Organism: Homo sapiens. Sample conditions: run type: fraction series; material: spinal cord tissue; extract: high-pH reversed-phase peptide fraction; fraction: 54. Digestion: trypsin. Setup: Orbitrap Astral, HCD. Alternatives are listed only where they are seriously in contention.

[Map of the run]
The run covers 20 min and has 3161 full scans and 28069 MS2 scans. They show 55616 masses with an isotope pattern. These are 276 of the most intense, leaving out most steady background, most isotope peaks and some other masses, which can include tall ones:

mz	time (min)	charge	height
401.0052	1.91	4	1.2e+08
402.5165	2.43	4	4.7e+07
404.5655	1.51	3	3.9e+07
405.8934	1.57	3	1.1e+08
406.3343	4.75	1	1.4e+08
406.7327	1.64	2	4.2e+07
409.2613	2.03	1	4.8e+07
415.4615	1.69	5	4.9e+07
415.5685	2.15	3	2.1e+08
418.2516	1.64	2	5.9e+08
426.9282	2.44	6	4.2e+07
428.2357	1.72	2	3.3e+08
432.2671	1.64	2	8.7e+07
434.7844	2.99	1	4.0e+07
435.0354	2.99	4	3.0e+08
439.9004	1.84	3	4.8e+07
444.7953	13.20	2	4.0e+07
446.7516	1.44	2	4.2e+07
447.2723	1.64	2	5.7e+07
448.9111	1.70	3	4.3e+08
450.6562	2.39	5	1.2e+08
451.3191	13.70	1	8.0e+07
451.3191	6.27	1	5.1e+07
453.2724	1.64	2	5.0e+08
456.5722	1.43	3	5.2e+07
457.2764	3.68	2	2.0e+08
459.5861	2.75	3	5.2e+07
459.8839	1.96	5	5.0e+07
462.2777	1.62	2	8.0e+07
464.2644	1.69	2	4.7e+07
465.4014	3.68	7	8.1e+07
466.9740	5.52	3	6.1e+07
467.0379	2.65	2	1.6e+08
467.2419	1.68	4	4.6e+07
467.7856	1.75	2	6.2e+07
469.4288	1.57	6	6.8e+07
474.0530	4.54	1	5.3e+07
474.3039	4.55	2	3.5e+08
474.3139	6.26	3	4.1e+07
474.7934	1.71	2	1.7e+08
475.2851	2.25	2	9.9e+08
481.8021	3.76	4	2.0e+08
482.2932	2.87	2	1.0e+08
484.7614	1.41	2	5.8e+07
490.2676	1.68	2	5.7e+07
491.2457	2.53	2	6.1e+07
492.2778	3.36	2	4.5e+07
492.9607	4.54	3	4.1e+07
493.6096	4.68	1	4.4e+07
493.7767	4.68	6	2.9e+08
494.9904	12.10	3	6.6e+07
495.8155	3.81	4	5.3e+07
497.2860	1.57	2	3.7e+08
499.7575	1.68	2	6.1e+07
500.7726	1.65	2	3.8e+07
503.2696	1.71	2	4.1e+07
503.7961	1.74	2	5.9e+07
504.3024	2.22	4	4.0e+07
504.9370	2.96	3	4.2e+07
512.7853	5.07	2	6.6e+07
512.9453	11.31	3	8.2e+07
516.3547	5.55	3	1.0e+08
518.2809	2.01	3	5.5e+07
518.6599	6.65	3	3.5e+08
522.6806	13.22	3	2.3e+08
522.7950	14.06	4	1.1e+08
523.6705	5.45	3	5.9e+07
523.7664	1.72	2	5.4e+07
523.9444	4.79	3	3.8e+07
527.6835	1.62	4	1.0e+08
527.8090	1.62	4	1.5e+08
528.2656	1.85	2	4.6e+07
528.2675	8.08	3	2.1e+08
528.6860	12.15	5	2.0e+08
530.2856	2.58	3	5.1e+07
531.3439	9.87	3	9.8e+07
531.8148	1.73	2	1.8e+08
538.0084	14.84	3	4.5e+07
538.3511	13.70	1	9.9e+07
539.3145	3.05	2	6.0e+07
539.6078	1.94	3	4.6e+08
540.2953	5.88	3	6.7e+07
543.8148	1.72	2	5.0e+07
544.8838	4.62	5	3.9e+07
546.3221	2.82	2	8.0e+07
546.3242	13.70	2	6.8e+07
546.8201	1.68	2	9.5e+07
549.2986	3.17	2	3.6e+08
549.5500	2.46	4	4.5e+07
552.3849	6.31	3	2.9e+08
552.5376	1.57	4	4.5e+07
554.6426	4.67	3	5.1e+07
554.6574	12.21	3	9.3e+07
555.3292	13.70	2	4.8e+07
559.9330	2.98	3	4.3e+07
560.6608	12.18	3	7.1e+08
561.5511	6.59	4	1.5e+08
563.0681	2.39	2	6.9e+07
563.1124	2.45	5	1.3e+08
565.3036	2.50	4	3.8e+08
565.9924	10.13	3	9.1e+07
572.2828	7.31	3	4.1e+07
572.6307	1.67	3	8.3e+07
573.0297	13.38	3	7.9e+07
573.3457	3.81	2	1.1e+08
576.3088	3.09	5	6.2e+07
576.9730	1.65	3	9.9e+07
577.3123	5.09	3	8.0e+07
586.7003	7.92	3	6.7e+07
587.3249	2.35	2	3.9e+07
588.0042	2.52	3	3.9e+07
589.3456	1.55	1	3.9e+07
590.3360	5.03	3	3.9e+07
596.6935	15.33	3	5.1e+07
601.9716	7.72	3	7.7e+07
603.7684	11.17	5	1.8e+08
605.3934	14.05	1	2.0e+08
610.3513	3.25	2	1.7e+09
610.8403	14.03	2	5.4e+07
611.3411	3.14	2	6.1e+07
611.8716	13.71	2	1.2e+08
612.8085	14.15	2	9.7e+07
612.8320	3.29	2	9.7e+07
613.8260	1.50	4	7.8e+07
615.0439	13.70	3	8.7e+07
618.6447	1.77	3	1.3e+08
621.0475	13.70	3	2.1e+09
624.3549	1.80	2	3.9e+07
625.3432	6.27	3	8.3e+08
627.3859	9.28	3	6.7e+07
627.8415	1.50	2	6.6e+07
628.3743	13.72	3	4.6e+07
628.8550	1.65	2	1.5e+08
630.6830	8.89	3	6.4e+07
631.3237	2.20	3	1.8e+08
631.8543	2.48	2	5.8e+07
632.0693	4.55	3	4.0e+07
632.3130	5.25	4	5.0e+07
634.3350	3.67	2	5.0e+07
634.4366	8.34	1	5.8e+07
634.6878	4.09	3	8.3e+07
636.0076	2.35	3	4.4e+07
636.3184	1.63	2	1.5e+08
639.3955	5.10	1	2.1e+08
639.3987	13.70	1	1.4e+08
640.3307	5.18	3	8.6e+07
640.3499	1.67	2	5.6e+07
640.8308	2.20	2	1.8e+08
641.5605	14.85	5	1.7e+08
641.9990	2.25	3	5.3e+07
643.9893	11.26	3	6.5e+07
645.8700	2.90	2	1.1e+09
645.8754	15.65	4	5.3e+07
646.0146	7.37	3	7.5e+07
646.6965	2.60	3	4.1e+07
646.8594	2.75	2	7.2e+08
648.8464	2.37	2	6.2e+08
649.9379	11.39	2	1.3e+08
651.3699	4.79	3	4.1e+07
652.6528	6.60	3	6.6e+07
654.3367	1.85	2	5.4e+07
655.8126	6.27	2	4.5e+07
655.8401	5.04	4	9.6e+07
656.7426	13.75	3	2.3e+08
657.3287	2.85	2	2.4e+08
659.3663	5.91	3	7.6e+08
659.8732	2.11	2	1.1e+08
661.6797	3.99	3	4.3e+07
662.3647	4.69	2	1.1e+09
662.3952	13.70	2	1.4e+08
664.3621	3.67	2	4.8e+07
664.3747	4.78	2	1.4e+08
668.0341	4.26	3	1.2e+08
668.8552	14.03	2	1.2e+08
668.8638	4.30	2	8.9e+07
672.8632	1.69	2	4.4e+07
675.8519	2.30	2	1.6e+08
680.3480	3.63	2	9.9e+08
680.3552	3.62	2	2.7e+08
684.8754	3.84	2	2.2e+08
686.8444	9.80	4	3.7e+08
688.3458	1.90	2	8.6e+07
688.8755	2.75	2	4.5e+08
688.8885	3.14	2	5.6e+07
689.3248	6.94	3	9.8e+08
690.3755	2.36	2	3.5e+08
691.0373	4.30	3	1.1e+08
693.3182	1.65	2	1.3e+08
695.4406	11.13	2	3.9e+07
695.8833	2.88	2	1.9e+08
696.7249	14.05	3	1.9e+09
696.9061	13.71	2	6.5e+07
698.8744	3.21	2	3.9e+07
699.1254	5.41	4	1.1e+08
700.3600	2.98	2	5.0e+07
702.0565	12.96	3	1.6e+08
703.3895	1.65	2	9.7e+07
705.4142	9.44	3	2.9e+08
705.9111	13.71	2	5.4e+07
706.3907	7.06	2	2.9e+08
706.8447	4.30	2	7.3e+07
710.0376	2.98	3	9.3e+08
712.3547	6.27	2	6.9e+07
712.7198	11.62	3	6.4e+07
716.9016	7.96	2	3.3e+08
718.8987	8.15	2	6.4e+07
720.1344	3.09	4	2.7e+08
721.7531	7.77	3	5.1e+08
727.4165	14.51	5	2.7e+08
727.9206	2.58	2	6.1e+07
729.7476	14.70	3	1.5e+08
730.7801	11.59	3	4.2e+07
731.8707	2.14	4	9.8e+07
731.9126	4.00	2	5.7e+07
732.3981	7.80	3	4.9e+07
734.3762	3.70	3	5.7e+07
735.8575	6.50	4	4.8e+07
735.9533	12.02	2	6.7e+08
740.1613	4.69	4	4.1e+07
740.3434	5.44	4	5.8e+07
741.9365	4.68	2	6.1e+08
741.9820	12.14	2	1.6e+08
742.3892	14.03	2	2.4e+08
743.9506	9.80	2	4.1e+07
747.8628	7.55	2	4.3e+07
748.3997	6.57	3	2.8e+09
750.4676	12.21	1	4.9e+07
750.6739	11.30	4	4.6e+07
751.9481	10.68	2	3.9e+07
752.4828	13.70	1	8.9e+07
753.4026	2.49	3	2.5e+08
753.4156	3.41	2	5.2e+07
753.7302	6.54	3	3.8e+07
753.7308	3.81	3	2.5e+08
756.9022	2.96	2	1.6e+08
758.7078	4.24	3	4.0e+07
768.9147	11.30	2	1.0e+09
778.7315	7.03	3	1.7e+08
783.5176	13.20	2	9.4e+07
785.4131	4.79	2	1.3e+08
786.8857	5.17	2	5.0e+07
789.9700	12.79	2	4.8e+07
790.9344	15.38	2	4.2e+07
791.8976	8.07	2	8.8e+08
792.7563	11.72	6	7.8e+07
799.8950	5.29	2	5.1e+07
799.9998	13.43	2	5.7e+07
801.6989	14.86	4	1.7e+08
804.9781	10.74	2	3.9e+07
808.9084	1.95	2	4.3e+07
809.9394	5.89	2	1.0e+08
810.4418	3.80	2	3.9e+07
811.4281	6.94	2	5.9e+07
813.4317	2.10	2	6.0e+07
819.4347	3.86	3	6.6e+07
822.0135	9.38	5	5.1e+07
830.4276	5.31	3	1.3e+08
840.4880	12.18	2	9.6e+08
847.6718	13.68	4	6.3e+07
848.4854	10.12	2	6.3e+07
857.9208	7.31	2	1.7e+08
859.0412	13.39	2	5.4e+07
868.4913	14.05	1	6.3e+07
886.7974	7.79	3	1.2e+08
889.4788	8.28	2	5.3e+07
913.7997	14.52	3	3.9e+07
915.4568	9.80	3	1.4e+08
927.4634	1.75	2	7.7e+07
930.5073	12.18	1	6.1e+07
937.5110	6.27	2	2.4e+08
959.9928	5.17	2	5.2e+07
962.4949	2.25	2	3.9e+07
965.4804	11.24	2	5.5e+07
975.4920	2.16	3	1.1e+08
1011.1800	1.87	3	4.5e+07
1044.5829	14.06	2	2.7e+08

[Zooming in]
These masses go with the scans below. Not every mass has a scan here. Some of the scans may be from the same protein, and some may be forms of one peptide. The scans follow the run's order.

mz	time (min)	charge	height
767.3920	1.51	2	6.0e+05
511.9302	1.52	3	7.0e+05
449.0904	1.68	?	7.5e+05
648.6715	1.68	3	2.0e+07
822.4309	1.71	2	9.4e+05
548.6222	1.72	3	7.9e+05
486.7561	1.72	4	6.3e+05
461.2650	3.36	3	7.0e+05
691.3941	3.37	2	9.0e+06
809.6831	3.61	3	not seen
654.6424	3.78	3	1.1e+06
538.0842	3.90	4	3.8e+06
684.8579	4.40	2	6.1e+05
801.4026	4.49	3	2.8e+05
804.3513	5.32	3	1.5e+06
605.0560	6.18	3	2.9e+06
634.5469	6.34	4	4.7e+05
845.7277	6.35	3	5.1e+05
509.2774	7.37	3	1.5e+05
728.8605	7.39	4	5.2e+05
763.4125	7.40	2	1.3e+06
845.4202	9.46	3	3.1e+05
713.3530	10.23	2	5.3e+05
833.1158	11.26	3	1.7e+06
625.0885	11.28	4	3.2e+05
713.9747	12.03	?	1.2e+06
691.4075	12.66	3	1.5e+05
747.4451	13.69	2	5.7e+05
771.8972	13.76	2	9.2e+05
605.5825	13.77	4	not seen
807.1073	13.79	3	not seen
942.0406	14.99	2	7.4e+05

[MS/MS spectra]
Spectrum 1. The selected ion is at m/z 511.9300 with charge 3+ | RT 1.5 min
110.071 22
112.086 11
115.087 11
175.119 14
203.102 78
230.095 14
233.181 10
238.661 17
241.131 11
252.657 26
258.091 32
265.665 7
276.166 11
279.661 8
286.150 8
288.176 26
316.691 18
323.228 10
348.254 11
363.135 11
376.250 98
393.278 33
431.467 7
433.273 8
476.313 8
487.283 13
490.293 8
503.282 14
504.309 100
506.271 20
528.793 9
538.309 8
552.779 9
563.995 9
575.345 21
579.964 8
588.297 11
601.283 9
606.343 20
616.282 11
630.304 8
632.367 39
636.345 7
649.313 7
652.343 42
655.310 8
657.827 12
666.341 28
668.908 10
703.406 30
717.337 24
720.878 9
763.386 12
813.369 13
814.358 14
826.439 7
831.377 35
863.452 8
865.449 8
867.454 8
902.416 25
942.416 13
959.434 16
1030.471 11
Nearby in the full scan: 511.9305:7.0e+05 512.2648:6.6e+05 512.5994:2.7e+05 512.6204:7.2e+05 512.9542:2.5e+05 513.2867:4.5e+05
Hits: {"(tmtpro)-AQAGANTRPC(cam)PS": 0.99}
From: Basement membrane-specific heparan sulfate proteoglycan core protein (HSPG2, P98160)
Fragment annotation: {"112.086": "imm. R-NH3", "203.102": "y2", "230.095": "PC(cam)-CO internal", "258.091": "PC(cam) internal", "348.254": "a1", "363.135": "y3", "376.250": "b1", "476.313": "a2", "487.283": "b2-NH3", "504.309": "b2", "528.793": "b8-H2O++", "575.345": "b3", "616.282": "y5", "632.367": "b4", "657.827": "b10-NH3++", "666.341": "b10++", "703.406": "b5", "717.337": "y6", "813.369": "y7-H2O", "814.358": "y7-NH3", "831.377": "y7", "902.416": "y8", "942.416": "y9-NH3", "959.434": "y9", "1030.471": "y10"}

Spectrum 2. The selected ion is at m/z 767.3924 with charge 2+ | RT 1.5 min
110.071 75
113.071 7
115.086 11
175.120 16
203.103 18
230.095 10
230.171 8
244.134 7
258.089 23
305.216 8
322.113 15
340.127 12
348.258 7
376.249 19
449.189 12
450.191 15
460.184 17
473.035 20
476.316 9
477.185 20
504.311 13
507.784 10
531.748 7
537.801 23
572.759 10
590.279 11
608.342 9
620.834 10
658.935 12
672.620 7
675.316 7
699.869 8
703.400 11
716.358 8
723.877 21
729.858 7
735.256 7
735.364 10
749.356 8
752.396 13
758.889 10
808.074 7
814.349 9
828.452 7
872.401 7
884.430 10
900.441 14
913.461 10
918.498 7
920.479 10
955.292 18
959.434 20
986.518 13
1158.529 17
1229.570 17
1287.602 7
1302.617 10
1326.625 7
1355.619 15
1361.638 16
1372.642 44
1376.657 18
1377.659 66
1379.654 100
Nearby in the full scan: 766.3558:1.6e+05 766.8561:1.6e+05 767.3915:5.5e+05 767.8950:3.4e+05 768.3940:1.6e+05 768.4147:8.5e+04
Same neutral mass as scan 1, in a different charge state and at about the same time. Recurring here: that scan's b1, b2, b5, y2 and y9.
Hits: {"(tmtpro)-AQAGANTRPC(cam)PS": 0.99}
From: Basement membrane-specific heparan sulfate proteoglycan core protein (HSPG2, P98160)
Fragment annotation: {"203.103": "y2", "305.216": "cleaved tag", "348.258": "a1", "376.249": "b1", "460.184": "y4", "476.316": "a2", "504.311": "b2", "537.801": "b8++", "703.400": "b5", "758.889": "parent-NH3++", "814.349": "y7-NH3", "918.498": "b7", "959.434": "y9", "1158.529": "y11"}

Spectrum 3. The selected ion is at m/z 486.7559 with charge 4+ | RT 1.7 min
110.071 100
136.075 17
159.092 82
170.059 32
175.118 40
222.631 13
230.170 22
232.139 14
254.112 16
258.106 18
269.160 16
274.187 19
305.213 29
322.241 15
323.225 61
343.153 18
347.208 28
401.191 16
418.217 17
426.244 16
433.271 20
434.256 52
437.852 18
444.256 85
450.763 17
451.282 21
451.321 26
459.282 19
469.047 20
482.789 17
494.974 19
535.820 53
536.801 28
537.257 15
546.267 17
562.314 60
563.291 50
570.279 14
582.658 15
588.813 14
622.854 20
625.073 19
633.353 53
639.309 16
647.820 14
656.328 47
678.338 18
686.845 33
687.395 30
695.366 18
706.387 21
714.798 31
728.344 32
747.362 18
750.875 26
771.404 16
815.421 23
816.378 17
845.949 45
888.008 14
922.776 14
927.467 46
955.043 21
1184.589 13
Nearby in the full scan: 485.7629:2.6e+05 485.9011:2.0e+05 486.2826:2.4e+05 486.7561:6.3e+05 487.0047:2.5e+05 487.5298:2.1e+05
Hits: {"(tmtpro)-EQAWQRPDGQPATR": 0.99}
From: Basement membrane-specific heparan sulfate proteoglycan core protein (HSPG2, P98160)
Fragment annotation: {"159.092": "imm. W", "175.118": "y1", "222.631": "y4++", "305.213": "cleaved tag", "347.208": "y3", "426.244": "y4-H2O", "434.256": "b1", "444.256": "y4", "562.314": "b2", "563.291": "y10++", "633.353": "b3", "647.820": "y11-NH3++", "656.328": "y11++", "678.338": "b9-NH3++", "686.845": "b9++", "747.362": "y13-NH3++", "750.875": "b10++"}

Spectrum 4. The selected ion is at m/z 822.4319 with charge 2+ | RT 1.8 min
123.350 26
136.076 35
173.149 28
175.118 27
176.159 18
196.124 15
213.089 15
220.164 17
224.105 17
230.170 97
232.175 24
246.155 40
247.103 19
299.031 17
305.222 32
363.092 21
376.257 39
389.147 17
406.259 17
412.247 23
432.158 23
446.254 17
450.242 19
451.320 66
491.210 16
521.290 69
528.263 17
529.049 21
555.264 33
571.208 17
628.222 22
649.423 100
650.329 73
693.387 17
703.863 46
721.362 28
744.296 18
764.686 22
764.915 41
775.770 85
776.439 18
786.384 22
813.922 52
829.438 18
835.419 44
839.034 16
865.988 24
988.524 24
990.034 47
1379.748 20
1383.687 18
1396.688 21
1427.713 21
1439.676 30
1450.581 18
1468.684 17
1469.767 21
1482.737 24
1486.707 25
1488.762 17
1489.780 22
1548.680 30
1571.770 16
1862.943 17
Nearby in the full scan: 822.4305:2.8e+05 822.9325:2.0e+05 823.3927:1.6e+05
Hits: {"(tmtpro)-TDEANC(cam)PTK(tmtpro)": 0.99}
From: Basement membrane-specific heparan sulfate proteoglycan core protein (HSPG2, P98160)
Fragment annotation: {"406.259": "b1", "451.320": "y1", "521.290": "b2", "649.423": "y3", "650.329": "b3", "721.362": "b4", "813.922": "parent-NH3++", "835.419": "b5"}

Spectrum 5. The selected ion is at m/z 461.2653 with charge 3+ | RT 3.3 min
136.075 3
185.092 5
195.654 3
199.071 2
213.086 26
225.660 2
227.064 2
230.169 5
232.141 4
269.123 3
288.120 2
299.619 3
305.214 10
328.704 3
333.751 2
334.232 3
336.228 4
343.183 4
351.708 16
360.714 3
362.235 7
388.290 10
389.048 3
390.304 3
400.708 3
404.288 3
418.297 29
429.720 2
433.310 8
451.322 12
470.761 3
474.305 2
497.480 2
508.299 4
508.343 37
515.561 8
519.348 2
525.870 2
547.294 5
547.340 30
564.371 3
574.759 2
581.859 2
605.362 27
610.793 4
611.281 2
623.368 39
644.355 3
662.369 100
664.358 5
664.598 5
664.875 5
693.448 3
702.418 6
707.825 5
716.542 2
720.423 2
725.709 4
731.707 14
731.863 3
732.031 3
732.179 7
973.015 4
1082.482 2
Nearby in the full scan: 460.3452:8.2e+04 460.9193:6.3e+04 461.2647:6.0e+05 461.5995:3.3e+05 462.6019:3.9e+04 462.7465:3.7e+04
Hits: {"(tmtpro)-LEDPDGK(tmtpro)": 0.99}
From: Transmembrane emp24 domain-containing protein 7 (TMED7, Q9Y3B3) (or a close relative)
Fragment annotation: {"185.092": "DP-CO internal", "213.086": "DP internal", "305.214": "cleaved tag", "351.708": "y4-H2O++", "360.714": "y4++", "390.304": "a1", "418.297": "b1", "433.310": "y1-H2O", "451.322": "y1", "508.343": "y2", "519.348": "a2", "547.340": "b2", "605.362": "y3-H2O", "623.368": "y3", "644.355": "b3-H2O", "662.369": "b3", "702.418": "y4-H2O", "720.423": "y4"}

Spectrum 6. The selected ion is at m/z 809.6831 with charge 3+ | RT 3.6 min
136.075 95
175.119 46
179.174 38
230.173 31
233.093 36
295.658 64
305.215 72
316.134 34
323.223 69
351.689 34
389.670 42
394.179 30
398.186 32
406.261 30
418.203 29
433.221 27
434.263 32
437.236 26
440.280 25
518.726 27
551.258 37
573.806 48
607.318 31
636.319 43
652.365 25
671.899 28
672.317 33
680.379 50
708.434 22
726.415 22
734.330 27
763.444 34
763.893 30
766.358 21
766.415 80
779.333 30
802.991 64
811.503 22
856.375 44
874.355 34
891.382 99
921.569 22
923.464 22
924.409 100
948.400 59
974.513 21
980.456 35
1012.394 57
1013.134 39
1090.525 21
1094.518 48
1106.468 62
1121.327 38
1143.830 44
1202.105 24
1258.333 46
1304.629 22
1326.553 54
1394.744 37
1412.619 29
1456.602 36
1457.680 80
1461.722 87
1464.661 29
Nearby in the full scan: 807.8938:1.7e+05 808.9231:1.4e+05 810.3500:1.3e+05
Hits: {"(tmtpro)-EDSC(cam)QLGYSAGPC(cam)M(ox)GMTSR": 0.80, "(tmtpro)-EDSC(cam)QLGYSAGPC(cam)MGM(ox)TSR": 0.05}
The doubt is over which residue is modified.
From: Protein AMBP (AMBP, P02760)
Fragment annotation for the leading candidate: {"136.075": "imm. Y", "175.119": "y1", "305.215": "cleaved tag", "406.261": "a1", "434.263": "b1", "551.258": "y5", "636.319": "b3", "891.382": "y8-CH4SO", "924.409": "b5", "948.400": "y9-CH4SO", "1012.394": "y9", "1094.518": "b7", "1326.553": "y13-CH4SO"}

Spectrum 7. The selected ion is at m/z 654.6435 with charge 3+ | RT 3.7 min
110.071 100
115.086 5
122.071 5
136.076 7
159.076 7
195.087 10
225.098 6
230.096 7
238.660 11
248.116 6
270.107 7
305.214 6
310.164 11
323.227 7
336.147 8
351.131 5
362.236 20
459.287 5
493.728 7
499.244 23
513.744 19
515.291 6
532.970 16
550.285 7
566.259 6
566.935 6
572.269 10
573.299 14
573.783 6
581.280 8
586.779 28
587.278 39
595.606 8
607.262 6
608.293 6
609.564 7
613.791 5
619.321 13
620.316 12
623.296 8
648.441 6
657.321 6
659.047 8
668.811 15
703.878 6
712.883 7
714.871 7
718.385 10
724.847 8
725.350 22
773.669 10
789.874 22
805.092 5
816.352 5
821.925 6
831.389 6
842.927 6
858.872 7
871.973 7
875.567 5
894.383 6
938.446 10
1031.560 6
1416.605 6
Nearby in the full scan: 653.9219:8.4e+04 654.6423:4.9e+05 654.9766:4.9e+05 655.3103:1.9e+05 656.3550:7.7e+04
Hits: {"(tmtpro)-GPC(cam)PDGHFYLEHSAA": 0.45}
From: Basement membrane-specific heparan sulfate proteoglycan core protein (HSPG2, P98160), if the peptide is right
Fragment annotation: {"110.071": "imm. H", "136.076": "imm. Y", "270.107": "PDG internal", "305.214": "cleaved tag", "362.236": "b1", "459.287": "b2", "566.259": "y10++", "586.779": "b8++", "587.278": "b8++ 13C", "619.321": "b3", "724.847": "b10++", "831.389": "b5"}

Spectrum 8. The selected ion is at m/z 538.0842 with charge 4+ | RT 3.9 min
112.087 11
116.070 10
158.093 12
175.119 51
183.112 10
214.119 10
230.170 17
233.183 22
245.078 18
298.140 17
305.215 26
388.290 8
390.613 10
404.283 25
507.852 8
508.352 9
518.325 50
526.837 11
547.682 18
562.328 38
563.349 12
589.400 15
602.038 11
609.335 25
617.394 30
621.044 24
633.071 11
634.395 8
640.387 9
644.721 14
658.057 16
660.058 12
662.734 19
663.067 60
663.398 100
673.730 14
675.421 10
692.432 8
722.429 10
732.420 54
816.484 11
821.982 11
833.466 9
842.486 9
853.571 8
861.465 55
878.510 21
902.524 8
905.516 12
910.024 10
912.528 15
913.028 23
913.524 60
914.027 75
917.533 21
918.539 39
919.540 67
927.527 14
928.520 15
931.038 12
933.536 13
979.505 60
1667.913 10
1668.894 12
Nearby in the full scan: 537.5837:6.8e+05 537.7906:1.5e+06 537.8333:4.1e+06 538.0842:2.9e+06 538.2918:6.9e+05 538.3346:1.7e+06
Hits: {"(tmtpro)-K(tmtpro)K(tmtpro)PC(cam)ITYGLR selected as M+1": 0.99}
From: Cytosolic non-specific dipeptidase (CNDP2, Q96KP4)
Fragment annotation: {"112.087": "imm. R-NH3", "158.093": "y1-NH3", "175.119": "y1", "305.215": "cleaved tag", "390.613": "b2+++", "547.682": "b6+++", "602.038": "b7+++", "609.335": "y5", "621.044": "b8+++", "722.429": "y6", "979.505": "y8"}

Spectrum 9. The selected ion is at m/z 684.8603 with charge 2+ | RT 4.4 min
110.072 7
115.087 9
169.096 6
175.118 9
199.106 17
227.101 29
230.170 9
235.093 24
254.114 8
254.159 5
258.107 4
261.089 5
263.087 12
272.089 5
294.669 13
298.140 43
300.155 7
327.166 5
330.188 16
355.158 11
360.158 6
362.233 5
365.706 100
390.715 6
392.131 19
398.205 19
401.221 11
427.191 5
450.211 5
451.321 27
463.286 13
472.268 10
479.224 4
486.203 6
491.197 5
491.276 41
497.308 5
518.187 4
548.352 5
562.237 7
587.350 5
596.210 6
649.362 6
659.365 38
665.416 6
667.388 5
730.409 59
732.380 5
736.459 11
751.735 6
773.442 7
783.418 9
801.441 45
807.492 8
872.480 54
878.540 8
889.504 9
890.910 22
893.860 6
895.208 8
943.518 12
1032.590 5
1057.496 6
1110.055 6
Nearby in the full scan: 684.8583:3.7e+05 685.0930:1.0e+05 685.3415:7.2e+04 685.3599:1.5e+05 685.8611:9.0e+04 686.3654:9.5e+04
Hits: {"MMEVAAADVK(tmtpro)": 0.85}
From: Cytosolic non-specific dipeptidase (CNDP2, Q96KP4)
Fragment annotation: {"235.093": "a2", "263.087": "b2", "392.131": "b3", "451.321": "y1", "491.197": "b4", "562.237": "b5", "665.416": "y3", "736.459": "y4", "807.492": "y5"}

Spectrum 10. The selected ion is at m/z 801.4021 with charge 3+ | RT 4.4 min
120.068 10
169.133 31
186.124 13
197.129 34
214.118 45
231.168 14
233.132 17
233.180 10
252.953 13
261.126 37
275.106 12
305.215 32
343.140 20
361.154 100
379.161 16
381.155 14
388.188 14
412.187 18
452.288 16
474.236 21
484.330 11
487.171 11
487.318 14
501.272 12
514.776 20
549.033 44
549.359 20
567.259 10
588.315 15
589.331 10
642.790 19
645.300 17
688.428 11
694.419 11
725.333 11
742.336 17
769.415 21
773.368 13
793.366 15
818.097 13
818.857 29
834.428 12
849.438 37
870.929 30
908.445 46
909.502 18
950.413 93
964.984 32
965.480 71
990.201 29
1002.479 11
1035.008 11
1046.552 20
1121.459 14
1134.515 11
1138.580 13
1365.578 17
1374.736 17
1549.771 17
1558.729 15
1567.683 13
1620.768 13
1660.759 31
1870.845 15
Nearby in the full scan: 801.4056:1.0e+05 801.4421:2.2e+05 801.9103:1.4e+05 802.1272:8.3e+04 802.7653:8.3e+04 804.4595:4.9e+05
Hits: {"NVM(ox)LLPVGSADDGAHSQNEK(tmtpro)": 0.90}
From: Cytosolic non-specific dipeptidase (CNDP2, Q96KP4)
Fragment annotation: {"186.124": "a2", "214.118": "b2", "305.215": "cleaved tag", "343.140": "b3-H2O", "361.154": "b3", "381.155": "DGAH internal", "474.236": "b4", "514.776": "y6-H2O++", "773.368": "y12-NH3++", "908.445": "y15++", "909.502": "y5", "964.984": "y16++", "965.480": "y16++ 13C", "1046.552": "y6"}

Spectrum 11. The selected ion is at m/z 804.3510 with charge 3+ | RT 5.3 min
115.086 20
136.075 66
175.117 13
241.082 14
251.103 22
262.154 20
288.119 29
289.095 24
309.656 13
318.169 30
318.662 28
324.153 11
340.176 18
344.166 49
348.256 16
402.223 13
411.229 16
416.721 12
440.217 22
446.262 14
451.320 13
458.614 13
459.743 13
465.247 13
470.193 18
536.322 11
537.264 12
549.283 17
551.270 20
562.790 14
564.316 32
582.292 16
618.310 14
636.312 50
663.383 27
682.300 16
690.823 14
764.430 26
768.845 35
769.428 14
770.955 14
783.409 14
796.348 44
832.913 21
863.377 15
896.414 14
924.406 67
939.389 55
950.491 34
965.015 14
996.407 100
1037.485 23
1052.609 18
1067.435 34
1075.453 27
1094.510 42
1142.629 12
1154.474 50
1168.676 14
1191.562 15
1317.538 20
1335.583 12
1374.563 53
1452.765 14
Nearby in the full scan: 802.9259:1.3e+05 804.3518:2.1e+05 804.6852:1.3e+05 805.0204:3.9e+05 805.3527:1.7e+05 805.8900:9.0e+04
Hits: {"(tmtpro)-EDSC(cam)QLGYSAGPC(cam)MGMTSR": 0.99}
From: Protein AMBP (AMBP, P02760)
Fragment annotation: {"136.075": "imm. Y", "175.117": "y1", "251.103": "YS internal", "262.154": "y2", "289.095": "C(cam)Q internal", "470.193": "y8++", "549.283": "b2", "551.270": "y5", "618.310": "b3-H2O", "636.312": "b3", "682.300": "y6", "796.348": "b4", "896.414": "a5", "924.406": "b5", "939.389": "y8", "996.407": "y9", "1037.485": "b6", "1067.435": "y10", "1094.510": "b7", "1154.474": "y11", "1317.538": "y12", "1374.563": "y13"}

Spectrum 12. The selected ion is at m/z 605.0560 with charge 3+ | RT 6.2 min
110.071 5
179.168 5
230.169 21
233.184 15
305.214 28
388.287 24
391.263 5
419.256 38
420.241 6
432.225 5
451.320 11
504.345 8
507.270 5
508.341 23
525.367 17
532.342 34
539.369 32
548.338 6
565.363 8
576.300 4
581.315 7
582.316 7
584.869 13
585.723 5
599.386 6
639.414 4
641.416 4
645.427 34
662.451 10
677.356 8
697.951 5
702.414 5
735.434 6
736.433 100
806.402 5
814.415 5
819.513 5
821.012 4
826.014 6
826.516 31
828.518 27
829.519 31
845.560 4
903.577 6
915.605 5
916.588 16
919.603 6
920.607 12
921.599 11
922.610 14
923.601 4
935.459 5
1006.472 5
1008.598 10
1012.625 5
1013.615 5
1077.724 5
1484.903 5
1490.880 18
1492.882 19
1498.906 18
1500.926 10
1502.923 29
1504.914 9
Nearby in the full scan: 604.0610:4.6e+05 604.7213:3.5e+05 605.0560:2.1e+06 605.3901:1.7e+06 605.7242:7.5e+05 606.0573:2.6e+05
Hits: {"(tmtpro)-NLLK(tmtpro)PMGK(tmtpro)": 0.99}
From: Synaptic vesicle membrane protein VAT-1 homolog (VAT1, Q99536)
Fragment annotation: {"305.214": "cleaved tag", "391.263": "a1", "419.256": "b1", "451.320": "y1", "504.345": "a2", "508.341": "y2", "532.342": "b2", "539.369": "b4++", "584.869": "y5++", "599.386": "parent-NH3+++", "641.416": "y6++", "645.427": "b3", "697.951": "y7++", "736.433": "y4", "1077.724": "b4"}

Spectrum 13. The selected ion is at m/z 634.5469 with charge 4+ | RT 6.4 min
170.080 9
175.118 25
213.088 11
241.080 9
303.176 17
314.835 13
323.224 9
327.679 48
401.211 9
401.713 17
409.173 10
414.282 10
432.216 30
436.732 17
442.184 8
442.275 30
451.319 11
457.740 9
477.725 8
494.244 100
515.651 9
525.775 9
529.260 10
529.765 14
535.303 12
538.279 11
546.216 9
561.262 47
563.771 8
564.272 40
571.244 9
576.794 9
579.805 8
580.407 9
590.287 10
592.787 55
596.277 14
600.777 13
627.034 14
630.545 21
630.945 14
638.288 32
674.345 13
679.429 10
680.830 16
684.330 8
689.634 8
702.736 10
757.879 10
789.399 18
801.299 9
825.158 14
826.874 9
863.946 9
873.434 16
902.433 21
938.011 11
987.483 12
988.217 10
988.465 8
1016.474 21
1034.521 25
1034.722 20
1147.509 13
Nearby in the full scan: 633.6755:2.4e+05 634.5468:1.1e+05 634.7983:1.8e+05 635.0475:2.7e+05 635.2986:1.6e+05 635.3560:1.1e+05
Hits: {"(tmtpro)-HPDFADAC(cam)GLMNNNIEEQR": 0.99}
From: Dynamin-1-like protein (DNM1L, O00429)
Fragment annotation: {"175.118": "y1", "213.088": "PD internal", "303.176": "y2", "327.679": "b3++", "401.211": "b4++", "414.282": "a1", "432.216": "y3", "436.732": "b5++", "442.275": "b1", "494.244": "b6++", "529.765": "b7++", "546.216": "PDFAD internal", "561.262": "y4", "600.777": "b8-H2O++", "638.288": "b9++", "674.345": "y5", "902.433": "y7", "987.483": "b6", "1016.474": "y8", "1147.509": "y9"}

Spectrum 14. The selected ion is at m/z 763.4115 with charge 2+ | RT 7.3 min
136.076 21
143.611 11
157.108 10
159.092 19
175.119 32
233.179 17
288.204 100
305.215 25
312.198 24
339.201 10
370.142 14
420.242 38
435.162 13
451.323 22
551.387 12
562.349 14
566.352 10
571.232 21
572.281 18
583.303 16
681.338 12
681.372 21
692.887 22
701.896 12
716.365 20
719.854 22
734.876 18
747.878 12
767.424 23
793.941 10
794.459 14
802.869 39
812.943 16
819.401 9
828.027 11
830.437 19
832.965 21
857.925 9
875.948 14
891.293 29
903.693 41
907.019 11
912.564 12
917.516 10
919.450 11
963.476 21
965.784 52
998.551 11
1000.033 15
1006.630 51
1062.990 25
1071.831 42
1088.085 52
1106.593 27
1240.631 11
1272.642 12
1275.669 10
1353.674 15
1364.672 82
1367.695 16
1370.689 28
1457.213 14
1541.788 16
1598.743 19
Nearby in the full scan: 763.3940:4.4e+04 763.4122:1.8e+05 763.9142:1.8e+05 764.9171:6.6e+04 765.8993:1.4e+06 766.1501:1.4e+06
Hits: {"(tmtpro)-DYIALNEDLR": 0.85, "(tmtpro)-DYLALNEDLR": 0.10}
The sequence fits with Ile and with Leu.
From: HLA class I histocompatibility antigen, A alpha chain (HLA-A, P04439) (or a close relative)
Fragment annotation for the leading candidate: {"136.076": "imm. Y", "157.108": "y1-H2O", "175.119": "y1", "288.204": "y2", "305.215": "cleaved tag", "420.242": "b1", "583.303": "b2", "767.424": "b4", "830.437": "y7", "1106.593": "y9"}

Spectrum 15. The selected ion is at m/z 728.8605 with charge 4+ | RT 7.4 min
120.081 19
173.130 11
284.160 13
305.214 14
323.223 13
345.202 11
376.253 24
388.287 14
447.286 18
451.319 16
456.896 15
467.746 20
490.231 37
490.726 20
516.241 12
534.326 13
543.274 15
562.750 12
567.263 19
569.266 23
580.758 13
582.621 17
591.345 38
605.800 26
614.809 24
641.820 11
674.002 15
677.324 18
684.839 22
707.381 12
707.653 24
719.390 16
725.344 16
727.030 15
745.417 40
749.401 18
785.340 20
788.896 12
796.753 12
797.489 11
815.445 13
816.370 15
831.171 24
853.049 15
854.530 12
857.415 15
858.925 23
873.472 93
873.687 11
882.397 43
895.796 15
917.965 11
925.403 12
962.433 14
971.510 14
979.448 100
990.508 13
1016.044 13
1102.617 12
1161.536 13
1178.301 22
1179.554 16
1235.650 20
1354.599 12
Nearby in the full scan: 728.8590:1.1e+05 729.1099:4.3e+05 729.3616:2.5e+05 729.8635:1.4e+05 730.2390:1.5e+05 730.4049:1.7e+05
Hits: {"(tmtpro)-AASGPGPEQEASFTVTVPPSEGSSYR": 0.90}
From: Basement membrane-specific heparan sulfate proteoglycan core protein (HSPG2, P98160)
Fragment annotation: {"120.081": "imm. F", "305.214": "cleaved tag", "376.253": "b1", "447.286": "b2", "490.231": "y9++", "534.326": "b3", "569.266": "y5", "591.345": "b4", "745.417": "b6", "785.340": "y7", "882.397": "y8", "962.433": "y9-NH3", "971.510": "b8", "979.448": "y9", "1161.536": "y22++", "1179.554": "y11"}

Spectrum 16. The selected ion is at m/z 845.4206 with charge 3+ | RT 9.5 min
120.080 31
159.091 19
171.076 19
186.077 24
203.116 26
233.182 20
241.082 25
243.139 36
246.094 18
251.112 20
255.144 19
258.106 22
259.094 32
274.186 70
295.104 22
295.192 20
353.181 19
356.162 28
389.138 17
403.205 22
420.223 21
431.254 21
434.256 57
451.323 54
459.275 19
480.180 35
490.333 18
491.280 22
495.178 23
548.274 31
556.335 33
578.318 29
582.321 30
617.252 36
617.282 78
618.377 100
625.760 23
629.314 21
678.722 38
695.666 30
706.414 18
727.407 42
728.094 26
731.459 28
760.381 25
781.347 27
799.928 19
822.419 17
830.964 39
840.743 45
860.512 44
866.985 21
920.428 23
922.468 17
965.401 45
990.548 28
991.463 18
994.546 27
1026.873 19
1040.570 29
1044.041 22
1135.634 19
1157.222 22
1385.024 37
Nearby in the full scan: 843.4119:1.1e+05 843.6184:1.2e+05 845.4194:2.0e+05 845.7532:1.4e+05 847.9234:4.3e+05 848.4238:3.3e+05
Hits: {"(tmtpro)-EGEAGGDAGQGGGFEALGAPLDVR": 0.90}
From: Kelch repeat and BTB domain-containing protein 11 (KBTBD11, O94819)
Fragment annotation: {"120.080": "imm. F", "243.139": "y4-NH3++", "274.186": "y2", "434.256": "b1", "491.280": "b2", "582.321": "y5-NH3", "727.407": "y7", "920.428": "b7", "991.463": "b8", "1040.570": "y10"}

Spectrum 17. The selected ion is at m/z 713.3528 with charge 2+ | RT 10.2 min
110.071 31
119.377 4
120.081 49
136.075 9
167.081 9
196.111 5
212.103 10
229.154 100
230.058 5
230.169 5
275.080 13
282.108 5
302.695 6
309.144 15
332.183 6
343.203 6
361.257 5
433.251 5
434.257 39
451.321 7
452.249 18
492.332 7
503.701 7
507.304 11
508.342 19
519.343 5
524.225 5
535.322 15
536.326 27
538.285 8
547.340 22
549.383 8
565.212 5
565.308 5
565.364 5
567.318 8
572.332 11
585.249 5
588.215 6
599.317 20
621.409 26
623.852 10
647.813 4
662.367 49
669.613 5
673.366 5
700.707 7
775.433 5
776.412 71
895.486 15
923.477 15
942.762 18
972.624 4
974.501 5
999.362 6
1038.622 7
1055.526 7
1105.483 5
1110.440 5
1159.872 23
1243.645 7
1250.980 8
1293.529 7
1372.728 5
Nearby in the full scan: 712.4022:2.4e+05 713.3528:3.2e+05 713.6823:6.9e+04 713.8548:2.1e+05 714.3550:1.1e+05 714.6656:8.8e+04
Hits: {"(tmtpro)-ELDNFC(cam)NPI": 0.99}
From: Heat shock 70 kDa protein 4L (HSPA4L, O95757)
Fragment annotation: {"120.081": "imm. F", "212.103": "NP internal", "229.154": "y2", "275.080": "C(cam)N internal", "434.257": "b1", "519.343": "a2", "547.340": "b2", "662.367": "b3", "776.412": "b4", "895.486": "a5", "923.477": "b5"}

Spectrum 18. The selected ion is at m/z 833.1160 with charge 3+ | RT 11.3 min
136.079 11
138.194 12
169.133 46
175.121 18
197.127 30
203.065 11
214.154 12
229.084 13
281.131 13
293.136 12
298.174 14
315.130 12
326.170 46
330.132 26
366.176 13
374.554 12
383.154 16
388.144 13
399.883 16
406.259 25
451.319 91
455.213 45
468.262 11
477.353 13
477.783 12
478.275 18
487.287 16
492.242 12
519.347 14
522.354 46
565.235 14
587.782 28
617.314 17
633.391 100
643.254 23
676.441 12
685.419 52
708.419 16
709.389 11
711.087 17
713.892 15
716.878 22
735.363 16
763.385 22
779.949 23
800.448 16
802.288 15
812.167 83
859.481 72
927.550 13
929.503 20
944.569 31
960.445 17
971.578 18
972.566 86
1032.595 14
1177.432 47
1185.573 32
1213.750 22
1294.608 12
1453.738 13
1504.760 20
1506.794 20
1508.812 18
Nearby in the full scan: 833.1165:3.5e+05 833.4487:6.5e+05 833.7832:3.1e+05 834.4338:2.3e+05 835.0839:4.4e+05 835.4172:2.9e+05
Hits: {"(tmtpro)-TINPELPVEEAAEDYAK(tmtpro)": 0.99}
From: 6-phosphogluconolactonase (PGLS, O95336)
Fragment annotation: {"136.079": "imm. Y", "326.170": "PVE internal", "406.259": "b1", "451.319": "y1", "455.213": "PVEE internal", "519.347": "b2", "522.354": "y2", "633.391": "b3", "685.419": "y3", "763.385": "y11++", "800.448": "y4", "859.481": "b5", "929.503": "y5", "944.569": "a6", "972.566": "b6"}

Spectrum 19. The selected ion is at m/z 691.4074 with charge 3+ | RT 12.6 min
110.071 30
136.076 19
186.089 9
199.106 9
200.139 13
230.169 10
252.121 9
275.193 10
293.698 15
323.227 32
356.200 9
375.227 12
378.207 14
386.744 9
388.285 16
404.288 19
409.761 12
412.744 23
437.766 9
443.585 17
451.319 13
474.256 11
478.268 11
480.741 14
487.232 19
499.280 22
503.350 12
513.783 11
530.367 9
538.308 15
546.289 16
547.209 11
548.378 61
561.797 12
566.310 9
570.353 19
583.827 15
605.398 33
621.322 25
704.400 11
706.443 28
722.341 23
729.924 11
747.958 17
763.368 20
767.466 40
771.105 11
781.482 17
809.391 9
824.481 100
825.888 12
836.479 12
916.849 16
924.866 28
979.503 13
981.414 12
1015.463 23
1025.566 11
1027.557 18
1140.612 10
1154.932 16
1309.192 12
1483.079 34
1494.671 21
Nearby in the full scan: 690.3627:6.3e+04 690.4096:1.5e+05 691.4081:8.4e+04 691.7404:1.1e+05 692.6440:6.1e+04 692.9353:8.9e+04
Hits: {"(tmtpro)-VVTYGMANLLTGPK(tmtpro)": 0.99}
From: Synaptic vesicle membrane protein VAT-1 homolog (VAT1, Q99536)
Fragment annotation: {"136.076": "imm. Y", "404.288": "b1", "451.319": "y1", "503.350": "b2", "530.367": "y2-H2O", "548.378": "y2", "605.398": "y3", "706.443": "y4", "767.466": "b4", "824.481": "b5", "1140.612": "b8"}

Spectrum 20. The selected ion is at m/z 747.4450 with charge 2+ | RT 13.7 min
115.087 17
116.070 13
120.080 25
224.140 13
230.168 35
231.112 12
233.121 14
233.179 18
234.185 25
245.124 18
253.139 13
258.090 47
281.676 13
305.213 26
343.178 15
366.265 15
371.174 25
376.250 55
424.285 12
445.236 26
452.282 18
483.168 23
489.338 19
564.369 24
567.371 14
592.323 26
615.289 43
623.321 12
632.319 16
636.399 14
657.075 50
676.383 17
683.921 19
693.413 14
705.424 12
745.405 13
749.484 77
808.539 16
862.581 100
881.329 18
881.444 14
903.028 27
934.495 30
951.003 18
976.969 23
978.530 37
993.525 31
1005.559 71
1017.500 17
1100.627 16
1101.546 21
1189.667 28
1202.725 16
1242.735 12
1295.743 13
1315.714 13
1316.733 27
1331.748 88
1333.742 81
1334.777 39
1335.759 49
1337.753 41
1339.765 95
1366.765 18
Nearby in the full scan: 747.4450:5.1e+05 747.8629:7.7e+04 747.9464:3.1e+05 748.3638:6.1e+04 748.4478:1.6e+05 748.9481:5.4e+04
Hits: {"(tmtpro)-ALFLLPC(cam)ISR": 0.99}
From: Metalloreductase STEAP3 (STEAP3, Q658P3)
Fragment annotation: {"120.080": "imm. F", "245.124": "y2-NH3", "305.213": "cleaved tag", "371.174": "LPC(cam) internal", "376.250": "b1", "489.338": "b2", "615.289": "y5-NH3", "632.319": "y5", "636.399": "b3", "745.405": "y6", "749.484": "b4", "862.581": "b5", "1005.559": "y8", "1100.627": "y9-H2O"}

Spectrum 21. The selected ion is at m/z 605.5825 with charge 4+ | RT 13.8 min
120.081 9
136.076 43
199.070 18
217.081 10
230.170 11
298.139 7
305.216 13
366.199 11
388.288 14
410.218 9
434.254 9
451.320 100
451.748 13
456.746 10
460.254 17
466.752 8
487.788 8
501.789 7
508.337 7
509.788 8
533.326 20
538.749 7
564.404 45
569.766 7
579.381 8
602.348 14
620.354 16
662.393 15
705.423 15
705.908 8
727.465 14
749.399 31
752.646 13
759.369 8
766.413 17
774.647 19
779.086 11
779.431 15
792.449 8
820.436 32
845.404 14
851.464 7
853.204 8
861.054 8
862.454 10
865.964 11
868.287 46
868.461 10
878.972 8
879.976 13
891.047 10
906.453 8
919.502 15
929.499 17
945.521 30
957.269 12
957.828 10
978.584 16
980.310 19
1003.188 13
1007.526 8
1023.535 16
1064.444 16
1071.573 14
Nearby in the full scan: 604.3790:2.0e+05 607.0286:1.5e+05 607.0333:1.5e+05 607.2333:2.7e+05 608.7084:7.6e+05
Hits: {"(tmtpro)-EVSEAVVDTLESEYLK(tmtpro)": 0.99}
From: Basement membrane-specific heparan sulfate proteoglycan core protein (HSPG2, P98160)
Fragment annotation: {"136.076": "imm. Y", "305.216": "cleaved tag", "434.254": "b1", "451.320": "y1", "533.326": "b2", "564.404": "y2", "602.348": "b3-H2O", "620.354": "b3", "727.465": "y3", "749.399": "b4", "820.436": "b5", "919.502": "b6"}

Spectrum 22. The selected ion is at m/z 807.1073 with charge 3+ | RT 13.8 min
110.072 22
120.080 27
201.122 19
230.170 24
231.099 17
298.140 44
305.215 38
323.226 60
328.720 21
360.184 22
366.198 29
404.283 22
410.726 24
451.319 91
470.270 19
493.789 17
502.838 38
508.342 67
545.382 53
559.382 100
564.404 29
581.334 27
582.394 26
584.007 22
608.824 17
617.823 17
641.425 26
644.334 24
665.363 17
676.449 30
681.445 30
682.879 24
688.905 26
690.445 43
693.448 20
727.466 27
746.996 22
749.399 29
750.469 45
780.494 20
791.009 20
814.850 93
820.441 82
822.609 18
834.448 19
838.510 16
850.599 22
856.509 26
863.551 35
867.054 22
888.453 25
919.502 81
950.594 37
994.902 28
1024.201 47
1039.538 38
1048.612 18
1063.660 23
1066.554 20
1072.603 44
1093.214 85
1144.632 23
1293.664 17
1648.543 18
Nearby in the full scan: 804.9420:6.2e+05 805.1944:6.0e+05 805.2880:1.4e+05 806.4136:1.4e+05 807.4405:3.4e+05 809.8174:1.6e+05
The same neutral mass as scan 21, in a different charge state and at about the same time. Recurring here: that scan's b4, b5, b6, y1, y2 and y3.
Hits: {"(tmtpro)-EVSEAVVDTLESEYLK(tmtpro)": 0.98}
From: Basement membrane-specific heparan sulfate proteoglycan core protein (HSPG2, P98160)
Fragment annotation: {"305.215": "cleaved tag", "451.319": "y1", "564.404": "y2", "727.466": "y3", "749.399": "b4", "820.441": "b5", "856.509": "y4", "919.502": "b6"}

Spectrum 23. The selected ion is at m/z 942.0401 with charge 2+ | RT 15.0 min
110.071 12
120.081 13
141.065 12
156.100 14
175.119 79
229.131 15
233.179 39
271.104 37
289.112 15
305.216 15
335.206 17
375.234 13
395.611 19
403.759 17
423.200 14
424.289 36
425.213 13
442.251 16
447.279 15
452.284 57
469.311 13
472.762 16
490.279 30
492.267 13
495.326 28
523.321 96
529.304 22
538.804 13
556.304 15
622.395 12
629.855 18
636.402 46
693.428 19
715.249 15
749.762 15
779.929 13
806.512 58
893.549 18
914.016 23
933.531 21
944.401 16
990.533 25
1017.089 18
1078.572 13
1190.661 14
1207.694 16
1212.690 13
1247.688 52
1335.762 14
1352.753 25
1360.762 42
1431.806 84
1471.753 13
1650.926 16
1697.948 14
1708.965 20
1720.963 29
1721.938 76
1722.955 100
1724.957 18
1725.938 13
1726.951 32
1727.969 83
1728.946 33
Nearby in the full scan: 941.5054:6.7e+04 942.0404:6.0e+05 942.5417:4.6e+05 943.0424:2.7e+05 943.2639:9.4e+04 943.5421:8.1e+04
Hits: {"(tmtpro)-FALGLSGGSLVSMLAR": 0.99}
From: 6-phosphogluconolactonase (PGLS, O95336)
Fragment annotation: {"120.081": "imm. F", "175.119": "y1", "229.131": "y2-NH3", "305.216": "cleaved tag", "424.289": "a1", "452.284": "b1", "490.279": "y4", "495.326": "a2", "523.321": "b2", "636.402": "b3", "693.428": "b4", "806.512": "b5", "893.549": "b6", "933.531": "y9", "990.533": "y10", "1190.661": "y12", "1207.694": "b10", "1247.688": "y13", "1360.762": "y14", "1431.806": "y15", "1708.965": "b15"}

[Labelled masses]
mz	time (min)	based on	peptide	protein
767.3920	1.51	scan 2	(tmtpro)-AQAGANTRPC(cam)PS	HSPG2
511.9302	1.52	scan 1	(tmtpro)-AQAGANTRPC(cam)PS	HSPG2
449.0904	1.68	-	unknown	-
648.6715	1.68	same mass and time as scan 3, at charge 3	(tmtpro)-EQAWQRPDGQPATR	HSPG2
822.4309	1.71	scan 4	(tmtpro)-TDEANC(cam)PTK(tmtpro)	HSPG2
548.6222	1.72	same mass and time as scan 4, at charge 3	(tmtpro)-TDEANC(cam)PTK(tmtpro)	HSPG2
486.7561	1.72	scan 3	(tmtpro)-EQAWQRPDGQPATR	HSPG2
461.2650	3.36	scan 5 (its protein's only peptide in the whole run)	(tmtpro)-LEDPDGK(tmtpro)	TMED7 (or a close relative) (rests on one peptide)
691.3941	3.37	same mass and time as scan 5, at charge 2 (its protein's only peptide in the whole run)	(tmtpro)-LEDPDGK(tmtpro)	TMED7 (or a close relative) (rests on one peptide)
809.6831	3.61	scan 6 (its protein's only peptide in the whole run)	(tmtpro)-EDSC(cam)QLGYSAGPC(cam)M(ox)GMTSR (site uncertain)	AMBP (rests on one peptide)
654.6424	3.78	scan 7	(tmtpro)-GPC(cam)PDGHFYLEHSAA (only a guess)	HSPG2, if the peptide is right
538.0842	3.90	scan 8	(tmtpro)-K(tmtpro)K(tmtpro)PC(cam)ITYGLR selected as M+1	CNDP2
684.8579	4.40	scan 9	MMEVAAADVK(tmtpro)	CNDP2
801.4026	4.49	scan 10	NVM(ox)LLPVGSADDGAHSQNEK(tmtpro)	CNDP2
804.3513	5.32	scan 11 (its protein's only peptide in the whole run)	(tmtpro)-EDSC(cam)QLGYSAGPC(cam)MGMTSR	AMBP (rests on one peptide)
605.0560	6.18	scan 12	(tmtpro)-NLLK(tmtpro)PMGK(tmtpro)	VAT1
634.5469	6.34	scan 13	(tmtpro)-HPDFADAC(cam)GLMNNNIEEQR	DNM1L
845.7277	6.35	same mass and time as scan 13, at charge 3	(tmtpro)-HPDFADAC(cam)GLMNNNIEEQR	DNM1L
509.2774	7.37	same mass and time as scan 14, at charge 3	(tmtpro)-DYIALNEDLR	HLA-A (or a close relative)
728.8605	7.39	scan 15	(tmtpro)-AASGPGPEQEASFTVTVPPSEGSSYR	HSPG2
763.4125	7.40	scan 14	(tmtpro)-DYIALNEDLR	HLA-A (or a close relative)
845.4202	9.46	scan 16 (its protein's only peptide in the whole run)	(tmtpro)-EGEAGGDAGQGGGFEALGAPLDVR	KBTBD11 (rests on one peptide)
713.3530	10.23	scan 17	(tmtpro)-ELDNFC(cam)NPI	HSPA4L
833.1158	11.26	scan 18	(tmtpro)-TINPELPVEEAAEDYAK(tmtpro)	PGLS
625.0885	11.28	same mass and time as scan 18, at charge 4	(tmtpro)-TINPELPVEEAAEDYAK(tmtpro)	PGLS
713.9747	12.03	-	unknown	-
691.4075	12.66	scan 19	(tmtpro)-VVTYGMANLLTGPK(tmtpro)	VAT1
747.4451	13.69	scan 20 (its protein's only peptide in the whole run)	(tmtpro)-ALFLLPC(cam)ISR	STEAP3 (rests on one peptide)
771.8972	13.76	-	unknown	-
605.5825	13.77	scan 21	(tmtpro)-EVSEAVVDTLESEYLK(tmtpro)	HSPG2
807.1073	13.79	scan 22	(tmtpro)-EVSEAVVDTLESEYLK(tmtpro)	HSPG2
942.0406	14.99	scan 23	(tmtpro)-FALGLSGGSLVSMLAR	PGLS

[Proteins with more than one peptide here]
- Scans 1, 2, 3, 4, 15, 21 and 22: 5 peptides of Basement membrane-specific heparan sulfate proteoglycan core protein (HSPG2, P98160). These scans cover residues 110-125, 354-362, 1061-1074, 2993-3018 and 4380-4391 of its 4391 residues. Scan 7 may belong here too.
- Scans 8, 9 and 10: 3 peptides of Cytosolic non-specific dipeptidase (CNDP2, Q96KP4). These scans cover residues 44-53, 202-211 and 431-450 of its 475 residues.
- Scans 12 and 19: 2 peptides of Synaptic vesicle membrane protein VAT-1 homolog (VAT1, Q99536). These scans cover residues 274-295 of its 393 residues.
- Scans 18 and 23: 2 peptides of 6-phosphogluconolactonase (PGLS, O95336). These scans cover residues 41-56 and 112-128 of its 258 residues.